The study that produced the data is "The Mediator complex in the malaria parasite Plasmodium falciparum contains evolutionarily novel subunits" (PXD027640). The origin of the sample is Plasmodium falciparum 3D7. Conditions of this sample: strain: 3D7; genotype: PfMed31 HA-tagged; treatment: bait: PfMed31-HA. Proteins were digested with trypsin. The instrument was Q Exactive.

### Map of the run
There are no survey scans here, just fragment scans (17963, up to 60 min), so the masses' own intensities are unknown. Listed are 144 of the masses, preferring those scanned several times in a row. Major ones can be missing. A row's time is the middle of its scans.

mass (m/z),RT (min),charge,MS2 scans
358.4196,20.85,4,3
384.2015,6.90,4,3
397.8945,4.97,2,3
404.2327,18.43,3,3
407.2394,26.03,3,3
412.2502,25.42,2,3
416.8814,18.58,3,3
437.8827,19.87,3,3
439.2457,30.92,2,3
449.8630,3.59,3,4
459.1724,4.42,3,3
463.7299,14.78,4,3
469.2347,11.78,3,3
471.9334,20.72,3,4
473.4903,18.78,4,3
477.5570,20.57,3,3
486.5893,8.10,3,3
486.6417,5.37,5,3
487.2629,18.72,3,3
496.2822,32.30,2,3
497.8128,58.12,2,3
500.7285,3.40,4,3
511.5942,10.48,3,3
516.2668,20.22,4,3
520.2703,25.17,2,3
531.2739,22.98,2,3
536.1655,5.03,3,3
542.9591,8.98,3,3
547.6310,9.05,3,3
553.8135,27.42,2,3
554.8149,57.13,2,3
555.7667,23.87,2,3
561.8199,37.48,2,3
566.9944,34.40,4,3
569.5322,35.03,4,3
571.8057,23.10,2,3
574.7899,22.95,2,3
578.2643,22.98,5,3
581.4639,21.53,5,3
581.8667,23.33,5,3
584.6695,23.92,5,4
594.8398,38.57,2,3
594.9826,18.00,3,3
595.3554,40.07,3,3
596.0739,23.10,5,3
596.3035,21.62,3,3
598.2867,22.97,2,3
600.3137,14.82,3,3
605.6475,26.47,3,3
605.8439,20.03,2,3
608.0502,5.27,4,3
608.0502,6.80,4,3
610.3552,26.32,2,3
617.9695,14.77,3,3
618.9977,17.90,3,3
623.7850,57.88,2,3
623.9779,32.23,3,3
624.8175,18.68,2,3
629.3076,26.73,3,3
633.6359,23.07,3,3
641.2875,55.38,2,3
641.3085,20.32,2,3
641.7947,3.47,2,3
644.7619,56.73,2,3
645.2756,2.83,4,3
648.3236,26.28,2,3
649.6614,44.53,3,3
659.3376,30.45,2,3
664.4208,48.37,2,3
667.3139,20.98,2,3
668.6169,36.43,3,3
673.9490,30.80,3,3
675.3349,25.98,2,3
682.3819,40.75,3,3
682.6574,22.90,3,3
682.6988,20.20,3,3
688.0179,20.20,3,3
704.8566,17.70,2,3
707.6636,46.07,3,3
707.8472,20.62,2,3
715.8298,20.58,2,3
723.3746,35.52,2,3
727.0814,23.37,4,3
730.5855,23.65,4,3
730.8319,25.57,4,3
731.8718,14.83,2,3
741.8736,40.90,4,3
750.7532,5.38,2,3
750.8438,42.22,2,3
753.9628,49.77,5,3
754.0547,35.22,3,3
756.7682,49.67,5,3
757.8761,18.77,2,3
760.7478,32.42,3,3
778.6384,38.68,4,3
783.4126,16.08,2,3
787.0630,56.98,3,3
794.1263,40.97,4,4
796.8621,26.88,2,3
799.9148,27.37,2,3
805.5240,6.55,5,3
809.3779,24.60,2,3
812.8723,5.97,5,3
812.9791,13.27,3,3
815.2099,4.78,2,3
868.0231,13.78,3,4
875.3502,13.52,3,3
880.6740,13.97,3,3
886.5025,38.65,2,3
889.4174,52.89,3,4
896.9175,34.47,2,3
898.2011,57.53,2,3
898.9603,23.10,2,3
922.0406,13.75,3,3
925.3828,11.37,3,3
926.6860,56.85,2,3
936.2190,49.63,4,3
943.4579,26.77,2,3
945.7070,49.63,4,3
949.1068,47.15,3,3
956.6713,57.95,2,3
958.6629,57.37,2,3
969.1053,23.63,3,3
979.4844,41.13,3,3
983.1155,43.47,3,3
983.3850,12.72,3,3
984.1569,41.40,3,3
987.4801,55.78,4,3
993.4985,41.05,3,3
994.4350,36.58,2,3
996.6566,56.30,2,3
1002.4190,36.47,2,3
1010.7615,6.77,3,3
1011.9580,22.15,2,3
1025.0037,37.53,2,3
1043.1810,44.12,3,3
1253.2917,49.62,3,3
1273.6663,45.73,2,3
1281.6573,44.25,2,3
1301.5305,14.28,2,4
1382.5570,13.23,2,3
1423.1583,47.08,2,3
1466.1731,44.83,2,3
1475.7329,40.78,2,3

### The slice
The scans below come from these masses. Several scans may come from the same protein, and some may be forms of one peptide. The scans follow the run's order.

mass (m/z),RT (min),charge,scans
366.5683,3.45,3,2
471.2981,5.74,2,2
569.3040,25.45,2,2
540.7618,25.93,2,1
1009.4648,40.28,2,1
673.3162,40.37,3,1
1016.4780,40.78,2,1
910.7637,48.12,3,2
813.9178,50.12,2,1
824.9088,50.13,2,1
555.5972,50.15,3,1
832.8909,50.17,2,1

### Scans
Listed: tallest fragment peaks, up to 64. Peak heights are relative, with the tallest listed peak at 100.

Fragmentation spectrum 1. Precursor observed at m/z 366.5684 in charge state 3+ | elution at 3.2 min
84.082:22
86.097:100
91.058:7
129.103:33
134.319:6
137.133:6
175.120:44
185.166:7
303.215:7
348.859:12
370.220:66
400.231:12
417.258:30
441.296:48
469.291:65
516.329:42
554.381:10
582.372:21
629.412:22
Explained peaks: 84.082: imm(K-NH3); 86.097: imm(L/I); 175.120: y1+; 303.215: y2+; 370.220: b4+; 400.231: y3-NH3+; 417.258: y3+; 441.296: a5+; 469.291: b5+; 516.329: y4+; 554.381: a6+; 582.372: b6+; 629.412: y5+
Proposed peptides:
#1 RGVGVLVNKR (prob. 0.99)
Protein: 60S ribosomal protein L21 (PF3D7_1426000, Q8ILK3)

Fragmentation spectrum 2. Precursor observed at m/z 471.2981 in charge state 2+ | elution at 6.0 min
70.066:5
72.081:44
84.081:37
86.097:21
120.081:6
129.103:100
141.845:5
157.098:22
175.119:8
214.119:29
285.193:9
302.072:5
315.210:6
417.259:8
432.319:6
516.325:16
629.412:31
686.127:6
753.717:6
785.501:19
Relative to scan 1, this peptide measures about 156.10 Da lighter. The peaks in common include scan 1's y1+, y3+, y4+ and y5+. Moved by the same mass: that scan's b4+ to 214.119 (b3+ here).
Explained peaks: 72.081: imm(V); 84.081: imm(K-NH3); 86.097: imm(L/I); 129.103: a2+; 157.098: b2+; 175.119: y1+; 214.119: b3+; 315.210: y5++; 417.259: y3+; 516.325: y4+; 629.412: y5+; 785.501: y7+
Proposed peptides:
#1 GVGVLVNKR (prob. 0.99)
Protein: 60S ribosomal protein L21 (PF3D7_1426000, Q8ILK3)

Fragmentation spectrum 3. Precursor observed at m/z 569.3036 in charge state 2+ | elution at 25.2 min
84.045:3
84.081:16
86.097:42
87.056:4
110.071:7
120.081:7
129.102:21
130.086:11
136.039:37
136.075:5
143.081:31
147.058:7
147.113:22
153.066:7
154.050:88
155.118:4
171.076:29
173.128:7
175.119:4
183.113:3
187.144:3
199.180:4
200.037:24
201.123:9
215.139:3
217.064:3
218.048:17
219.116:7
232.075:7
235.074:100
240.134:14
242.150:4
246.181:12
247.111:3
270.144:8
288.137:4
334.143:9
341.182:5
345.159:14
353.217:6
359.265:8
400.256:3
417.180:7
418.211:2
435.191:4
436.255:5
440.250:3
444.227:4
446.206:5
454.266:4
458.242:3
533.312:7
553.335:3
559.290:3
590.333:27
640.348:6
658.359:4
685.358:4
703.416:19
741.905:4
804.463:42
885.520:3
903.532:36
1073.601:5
Explained peaks: none
Proposed peptides: no reliable match

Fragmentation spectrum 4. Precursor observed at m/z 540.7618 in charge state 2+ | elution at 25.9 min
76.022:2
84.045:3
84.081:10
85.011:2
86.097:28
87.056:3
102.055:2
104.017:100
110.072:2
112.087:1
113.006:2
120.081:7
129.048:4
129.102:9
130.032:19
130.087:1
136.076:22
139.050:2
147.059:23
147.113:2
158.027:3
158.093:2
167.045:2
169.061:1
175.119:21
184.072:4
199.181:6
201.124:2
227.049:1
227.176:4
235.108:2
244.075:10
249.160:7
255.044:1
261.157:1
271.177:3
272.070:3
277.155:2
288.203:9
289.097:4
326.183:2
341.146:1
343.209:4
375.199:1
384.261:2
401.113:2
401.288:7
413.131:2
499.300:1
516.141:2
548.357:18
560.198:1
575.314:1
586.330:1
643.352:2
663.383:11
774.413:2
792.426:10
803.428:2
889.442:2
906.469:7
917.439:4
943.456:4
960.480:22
Explained peaks: 84.045: imm(E-H2O); 86.097: imm(L/I); 87.056: imm(N); 102.055: imm(E); 112.087: imm(R-NH3); 120.081: imm(F); 147.059: a1+; 158.093: y1-NH3+; 175.119: y1+; 271.177: y2-NH3+; 272.070: b2-NH3+; 288.203: y2+; 289.097: b2+; 384.261: y3-NH3+; 401.113: b3-NH3+; 401.288: y3+; 516.141: b4-NH3+; 548.357: y4+; 663.383: y5+; 774.413: y6-H2O+; 792.426: y6+; 889.442: y7-NH3+; 906.469: y7+
Proposed peptides:
#1 C(+71.04)NEDFLLR (prob. 0.90)
Protein: 60S ribosomal protein L21 (PF3D7_1426000, Q8ILK3)

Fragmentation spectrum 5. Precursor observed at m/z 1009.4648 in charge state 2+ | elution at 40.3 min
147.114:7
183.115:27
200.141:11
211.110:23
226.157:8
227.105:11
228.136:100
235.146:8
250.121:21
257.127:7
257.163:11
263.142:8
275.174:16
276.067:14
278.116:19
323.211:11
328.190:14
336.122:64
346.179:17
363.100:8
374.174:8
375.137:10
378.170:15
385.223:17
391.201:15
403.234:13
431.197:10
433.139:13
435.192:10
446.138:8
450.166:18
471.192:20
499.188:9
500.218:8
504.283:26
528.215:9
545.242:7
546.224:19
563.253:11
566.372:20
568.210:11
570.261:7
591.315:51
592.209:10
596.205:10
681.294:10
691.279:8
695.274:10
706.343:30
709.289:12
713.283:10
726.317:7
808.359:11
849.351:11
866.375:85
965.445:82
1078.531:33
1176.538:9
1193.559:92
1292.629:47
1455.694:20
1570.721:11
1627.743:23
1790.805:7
Explained peaks: 147.114: y1+; 200.141: a2+; 211.110: b2-NH3+; 228.136: b2+; 235.146: internal YV-CO; 250.121: internal NY-CO; 257.127: internal QQ; 257.163: y2-H2O+; 263.142: internal YV; 275.174: y2+; 276.067: internal C(+57.02)D; 278.116: internal NY; 328.190: internal VDI; 336.122: internal YGD; 363.100: internal C(+57.02)DS; 374.174: b3-NH3+; 375.137: internal VC(+57.02)D; 378.170: internal DYV; 385.223: y3-H2O+; 391.201: b3+; 403.234: y3+; 431.197: b4-NH3+; 435.192: internal GDYV; 450.166: internal NYGD; 499.188: internal YGDY; 504.283: y4+; 545.242: b5-H2O+; 546.224: b5-NH3+; 563.253: b5+; 591.315: y5+; 706.343: y6+; 709.289: b6-NH3+; 726.317: b6+; 808.359: b7-NH3+; 849.351: y7-NH3+; 866.375: y7+; 965.445: y8+; 1078.531: y9+; 1176.538: y10-NH3+; 1193.559: y10+; 1292.629: y11+; 1455.694: y12+; 1570.721: y13+; 1627.743: y14+; 1790.805: y15+
Proposed peptides:
#1 LNYGDYVDIVC(+57.02)DSTQQK (prob. 0.99)
Protein: 60S ribosomal protein L21 (PF3D7_1426000, Q8ILK3)

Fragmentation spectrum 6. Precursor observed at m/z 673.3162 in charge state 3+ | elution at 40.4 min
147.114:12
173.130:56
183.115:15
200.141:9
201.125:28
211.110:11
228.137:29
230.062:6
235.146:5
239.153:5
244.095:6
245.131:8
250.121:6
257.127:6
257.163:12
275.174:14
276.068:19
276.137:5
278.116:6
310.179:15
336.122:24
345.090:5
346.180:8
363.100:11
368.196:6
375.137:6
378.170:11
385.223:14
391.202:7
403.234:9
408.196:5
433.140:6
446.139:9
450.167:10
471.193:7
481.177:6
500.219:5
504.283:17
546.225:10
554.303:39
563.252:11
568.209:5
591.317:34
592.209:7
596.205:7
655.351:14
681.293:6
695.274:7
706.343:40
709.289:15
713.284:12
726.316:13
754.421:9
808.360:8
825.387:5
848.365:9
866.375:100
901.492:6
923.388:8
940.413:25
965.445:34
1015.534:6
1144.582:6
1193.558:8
Same neutral mass as scan 5, in a different charge state and at about the same time. Shared peaks include scan 5's y2+, y3+, y4+, y5+, y6+, y7+, y8+ and y10+.
Explained peaks: 147.114: y1+; 200.141: a2+; 211.110: b2-NH3+; 228.137: b2+; 250.121: internal NY-CO; 257.127: internal QQ; 257.163: y2-H2O+; 275.174: y2+; 276.068: internal C(+57.02)D; 278.116: internal NY; 336.122: internal YGD; 345.090: internal C(+57.02)DS-H2O; 363.100: internal C(+57.02)DS; 375.137: internal VC(+57.02)D; 378.170: internal DYV; 385.223: y3-H2O+; 391.202: b3+; 403.234: y3+; 450.167: internal NYGD; 504.283: y4+; 546.225: b5-NH3+; 563.252: b5+; 591.317: y5+; 706.343: y6+; 709.289: b6-NH3+; 726.316: b6+; 808.360: b7-NH3+; 825.387: b7+; 848.365: y7-H2O+; 866.375: y7+; 923.388: b8-NH3+; 940.413: b8+; 965.445: y8+; 1193.558: y10+
Proposed peptides:
#1 LNYGDYVDIVC(+57.02)DSTQQK (prob. 0.90)
Protein: 60S ribosomal protein L21 (PF3D7_1426000, Q8ILK3)

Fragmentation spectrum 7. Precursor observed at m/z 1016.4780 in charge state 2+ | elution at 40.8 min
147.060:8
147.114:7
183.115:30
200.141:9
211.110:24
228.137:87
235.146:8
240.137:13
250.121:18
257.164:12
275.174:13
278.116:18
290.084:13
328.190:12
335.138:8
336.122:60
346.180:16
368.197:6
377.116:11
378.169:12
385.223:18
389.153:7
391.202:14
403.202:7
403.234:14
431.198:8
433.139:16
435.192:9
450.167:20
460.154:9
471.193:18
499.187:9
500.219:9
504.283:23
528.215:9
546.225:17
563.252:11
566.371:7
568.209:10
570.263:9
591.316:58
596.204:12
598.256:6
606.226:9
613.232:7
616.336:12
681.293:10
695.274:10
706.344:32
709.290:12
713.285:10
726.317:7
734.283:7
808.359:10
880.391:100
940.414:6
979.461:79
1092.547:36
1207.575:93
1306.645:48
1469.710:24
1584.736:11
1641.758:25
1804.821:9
Compared with scan 6, the neutral mass is about 14.01 Da heavier. The peaks in common include scan 6's b6+, b8+, y1+, y2+, y3+, y4+, y5+ and y6+. Moved by the same mass: that scan's y7+ to 880.391, y8+ to 979.461, y10+ to 1207.575.
Explained peaks: 147.114: y1+; 200.141: a2+; 211.110: b2-NH3+; 228.137: b2+; 250.121: internal NY-CO; 257.164: y2-H2O+; 275.174: y2+; 278.116: internal NY; 290.084: internal C(+71.04)D; 328.190: internal VDI; 335.138: internal NYG; 336.122: internal YGD; 377.116: internal C(+71.04)DS; 378.169: internal DYV; 385.223: y3-H2O+; 389.153: internal VC(+71.04)D; 391.202: b3+; 403.234: y3+; 431.198: b4-NH3+; 435.192: internal GDYV; 450.167: internal NYGD; 499.187: internal YGDY; 504.283: y4+; 546.225: b5-NH3+; 563.252: b5+; 591.316: y5+; 706.344: y6+; 709.290: b6-NH3+; 726.317: b6+; 808.359: b7-NH3+; 880.391: y7+; 940.414: b8+; 979.461: y8+; 1092.547: y9+; 1207.575: y10+; 1306.645: y11+; 1469.710: y12+; 1584.736: y13+; 1641.758: y14+; 1804.821: y15+
Proposed peptides:
#1 LNYGDYVDIVC(+71.04)DSTQQK (prob. 0.90)
Protein: 60S ribosomal protein L21 (PF3D7_1426000, Q8ILK3)

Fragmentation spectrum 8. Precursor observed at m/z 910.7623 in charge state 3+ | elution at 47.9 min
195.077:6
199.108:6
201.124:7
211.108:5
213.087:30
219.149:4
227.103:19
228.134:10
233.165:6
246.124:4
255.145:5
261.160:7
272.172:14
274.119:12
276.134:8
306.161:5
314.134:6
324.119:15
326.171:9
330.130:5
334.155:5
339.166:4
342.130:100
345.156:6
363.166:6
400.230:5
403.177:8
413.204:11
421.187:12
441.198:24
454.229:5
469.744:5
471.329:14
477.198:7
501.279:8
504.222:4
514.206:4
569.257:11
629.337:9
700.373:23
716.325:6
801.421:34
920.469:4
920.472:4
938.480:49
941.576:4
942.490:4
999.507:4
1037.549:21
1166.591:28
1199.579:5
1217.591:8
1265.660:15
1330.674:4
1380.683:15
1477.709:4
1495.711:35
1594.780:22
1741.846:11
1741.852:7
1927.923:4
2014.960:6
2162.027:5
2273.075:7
Explained peaks: none
Proposed peptides: no reliable match

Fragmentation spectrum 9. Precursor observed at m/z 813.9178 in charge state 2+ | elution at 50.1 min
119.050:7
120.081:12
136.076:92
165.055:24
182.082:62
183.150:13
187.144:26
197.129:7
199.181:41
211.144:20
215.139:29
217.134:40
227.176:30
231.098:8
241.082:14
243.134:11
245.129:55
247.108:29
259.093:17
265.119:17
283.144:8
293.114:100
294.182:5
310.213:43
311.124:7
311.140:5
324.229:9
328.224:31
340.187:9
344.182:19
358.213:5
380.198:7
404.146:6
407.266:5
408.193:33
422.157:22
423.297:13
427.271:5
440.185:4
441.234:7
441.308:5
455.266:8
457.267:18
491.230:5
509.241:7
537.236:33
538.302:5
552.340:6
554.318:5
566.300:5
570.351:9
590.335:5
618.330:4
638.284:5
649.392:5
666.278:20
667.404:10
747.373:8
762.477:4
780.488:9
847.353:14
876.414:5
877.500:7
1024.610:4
Explained peaks: 120.081: imm(F); 136.076: imm(Y); 182.082: y1+; 183.150: internal PL-CO; 187.144: internal IT-CO; 197.129: internal IT-H2O; 199.181: a2+; 211.144: internal PL; 215.139: internal IT; 217.134: internal PF-CO; 227.176: b2+; 231.098: internal EE-CO; 241.082: internal EE-H2O; 243.134: internal IE; 245.129: internal PF; 259.093: internal EE; 283.144: internal FY-CO; 293.114: y2-H2O+; 310.213: b3-H2O+; 311.124: y2+; 311.140: internal FY; 328.224: b3+; 340.187: internal IEP; 344.182: internal TIE; 358.213: internal LPF; 408.193: internal PFY; 422.157: y3-H2O+; 423.297: b4-H2O+; 440.185: internal FYE; 441.234: internal TIEP; 441.308: b4+; 455.266: internal PLPF; 457.267: internal ITIE; 537.236: internal PFYE; 552.340: b5-H2O+; 570.351: b5+; 618.330: internal PLPFY; 649.392: b6-H2O+; 666.278: internal PFYEE; 667.404: b6+; 747.373: internal PLPFYE; 762.477: b7-H2O+; 780.488: b7+; 847.353: y6+; 1024.610: b9+
Proposed peptides:
#1 IITIEPLPFYEEY (prob. 0.99)
Protein: 60S ribosomal protein L21 (PF3D7_1426000, Q8ILK3)

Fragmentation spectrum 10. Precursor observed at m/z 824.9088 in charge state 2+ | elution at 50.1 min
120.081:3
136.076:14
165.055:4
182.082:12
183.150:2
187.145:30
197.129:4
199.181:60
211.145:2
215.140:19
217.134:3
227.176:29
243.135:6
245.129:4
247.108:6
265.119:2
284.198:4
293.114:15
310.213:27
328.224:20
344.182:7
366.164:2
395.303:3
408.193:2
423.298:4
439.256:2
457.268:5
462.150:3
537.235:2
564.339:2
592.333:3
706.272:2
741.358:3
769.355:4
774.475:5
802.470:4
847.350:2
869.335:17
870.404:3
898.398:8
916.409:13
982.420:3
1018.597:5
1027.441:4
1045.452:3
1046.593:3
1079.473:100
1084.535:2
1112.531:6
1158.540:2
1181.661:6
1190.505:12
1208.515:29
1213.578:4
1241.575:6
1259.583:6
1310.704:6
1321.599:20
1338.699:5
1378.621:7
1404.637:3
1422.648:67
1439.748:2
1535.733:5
Relative to scan 9, the neutral mass is about 21.98 Da heavier. Shared peaks include scan 9's b2+, b3+ and y1+. Moved by the same mass: scan 9's y6+ to 869.335.
Explained peaks: 120.081: imm(F); 136.076: imm(Y); 182.082: y1+; 183.150: internal PL-CO; 187.145: internal IT-CO; 197.129: internal IT-H2O; 199.181: a2+; 211.145: internal PL; 215.140: internal IT; 217.134: internal PF-CO; 227.176: b2+; 243.135: internal IE; 245.129: internal PF; 293.114: y2-H2O+; 310.213: b3-H2O+; 328.224: b3+; 344.182: internal TIE; 408.193: internal PFY; 423.298: b4-H2O+; 457.268: internal ITIE; 462.150: y3+; 769.355: internal PLPFYE(+21.98); 869.335: y6+; 982.420: y7+; 1079.473: y8+; 1190.505: y9-H2O+; 1208.515: y9+; 1310.704: a11+; 1321.599: y10+; 1338.699: b11+; 1404.637: y11-H2O+; 1422.648: y11+; 1535.733: y12+
Proposed peptides:
#1 IITIEPLPFYEEY with a sodium ion in place of a proton (+21.982 Da) (unlocalised) (prob. 0.90)
Protein: 60S ribosomal protein L21 (PF3D7_1426000, Q8ILK3)

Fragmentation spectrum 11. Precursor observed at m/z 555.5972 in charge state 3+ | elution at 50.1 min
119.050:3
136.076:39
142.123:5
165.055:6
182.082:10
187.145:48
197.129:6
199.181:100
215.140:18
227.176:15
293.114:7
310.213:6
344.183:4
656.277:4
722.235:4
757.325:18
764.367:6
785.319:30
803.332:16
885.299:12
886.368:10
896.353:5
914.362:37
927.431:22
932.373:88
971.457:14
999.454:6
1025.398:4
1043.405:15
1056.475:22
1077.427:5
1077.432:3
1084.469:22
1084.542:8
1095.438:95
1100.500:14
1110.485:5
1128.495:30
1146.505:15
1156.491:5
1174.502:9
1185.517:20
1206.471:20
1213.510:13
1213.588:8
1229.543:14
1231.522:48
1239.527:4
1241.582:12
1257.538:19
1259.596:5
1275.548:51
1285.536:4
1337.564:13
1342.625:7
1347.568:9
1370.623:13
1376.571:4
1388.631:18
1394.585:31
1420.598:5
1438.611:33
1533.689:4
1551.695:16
Against scan 9, this peptide measures about 37.95 Da heavier. The peaks in common include that scan's b2+ and y1+. Shifted by that mass: scan 9's y6+ to 885.299.
Explained peaks: 136.076: imm(Y); 182.082: y1+; 199.181: a2+; 227.176: b2+; 293.114: y2-H2O+; 310.213: b3-H2O+; 344.183: internal TIE; 785.319: internal PLPFYE(+37.95); 885.299: y6+; 1077.427: y8-H2O+; 1095.438: y8+; 1206.471: y9-H2O+; 1337.564: y10+; 1420.598: y11-H2O+; 1438.611: y11+; 1533.689: y12-H2O+; 1551.695: y12+
Proposed peptides:
#1 IITIEPLPFYEEY, carrying a calcium ion in place of two protons (+37.947 Da) at an undetermined site (prob. 0.90)
Protein: 60S ribosomal protein L21 (PF3D7_1426000, Q8ILK3)

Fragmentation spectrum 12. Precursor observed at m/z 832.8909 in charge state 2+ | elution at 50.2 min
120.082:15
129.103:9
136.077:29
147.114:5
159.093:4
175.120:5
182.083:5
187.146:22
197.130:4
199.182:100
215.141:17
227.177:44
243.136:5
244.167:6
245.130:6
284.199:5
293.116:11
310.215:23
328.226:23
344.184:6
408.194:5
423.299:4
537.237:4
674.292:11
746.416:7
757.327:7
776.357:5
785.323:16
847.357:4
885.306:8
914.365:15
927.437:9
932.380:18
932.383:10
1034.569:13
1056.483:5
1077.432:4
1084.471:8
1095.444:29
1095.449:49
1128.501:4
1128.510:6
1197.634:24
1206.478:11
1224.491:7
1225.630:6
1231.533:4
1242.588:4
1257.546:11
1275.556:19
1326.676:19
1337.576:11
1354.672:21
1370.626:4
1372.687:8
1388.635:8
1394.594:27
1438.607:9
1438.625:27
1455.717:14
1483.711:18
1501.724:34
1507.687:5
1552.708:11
The same neutral mass as scan 11, in a different charge state and at about the same time. A modification may sit on another residue here, which would move the fragments between the two sites. Shared peaks include that scan's b2+, y1+, y10+ and y11+.
Explained peaks: 120.082: imm(F); 136.077: imm(Y); 182.083: y1+; 199.182: a2+; 227.177: b2+; 293.116: y2-H2O+; 310.215: b3-H2O+; 328.226: b3+; 408.194: internal PFY; 423.299: b4-H2O+; 537.237: internal PFYE; 847.357: y6+; 1197.634: a10+; 1206.478: y9-H2O+; 1224.491: y9+; 1225.630: b10+; 1326.676: a11+; 1337.576: y10+; 1354.672: b11+; 1438.625: y11+; 1455.717: a12+; 1483.711: b12+
Proposed peptides:
#1 IITIEPLPFYEEY plus a calcium ion in place of two protons (+37.947 Da), site not determined (prob. 0.90)
Protein: 60S ribosomal protein L21 (PF3D7_1426000, Q8ILK3)

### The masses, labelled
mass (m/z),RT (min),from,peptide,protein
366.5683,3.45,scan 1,RGVGVLVNKR,60S ribosomal protein L21 (Q8ILK3)
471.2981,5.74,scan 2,GVGVLVNKR,60S ribosomal protein L21 (Q8ILK3)
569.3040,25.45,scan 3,unassigned,-
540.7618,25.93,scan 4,C(+71.04)NEDFLLR,60S ribosomal protein L21 (Q8ILK3)
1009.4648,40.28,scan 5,LNYGDYVDIVC(+57.02)DSTQQK,60S ribosomal protein L21 (Q8ILK3)
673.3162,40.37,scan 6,LNYGDYVDIVC(+57.02)DSTQQK,60S ribosomal protein L21 (Q8ILK3)
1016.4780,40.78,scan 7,LNYGDYVDIVC(+71.04)DSTQQK,60S ribosomal protein L21 (Q8ILK3)
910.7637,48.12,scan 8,unassigned,-
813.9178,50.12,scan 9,IITIEPLPFYEEY,60S ribosomal protein L21 (Q8ILK3)
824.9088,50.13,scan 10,"IITIEPLPFYEEY plus a sodium ion in place of a proton (+21.982 Da), site not determined",60S ribosomal protein L21 (Q8ILK3)
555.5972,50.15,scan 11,IITIEPLPFYEEY with a calcium ion in place of two protons (+37.947 Da); the site is not settled,60S ribosomal protein L21 (Q8ILK3)
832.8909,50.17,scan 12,IITIEPLPFYEEY with a calcium ion in place of two protons (+37.947 Da); the site is not settled,60S ribosomal protein L21 (Q8ILK3)

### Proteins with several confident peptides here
- Scans 1, 2, 4, 5, 6, 7, 9, 10, 11 and 12: 5 peptides of 60S ribosomal protein L21 (PF3D7_1426000, Q8ILK3). These scans cover residues 35-51, 71-80, 102-109 and 149-161 of its 161 residues.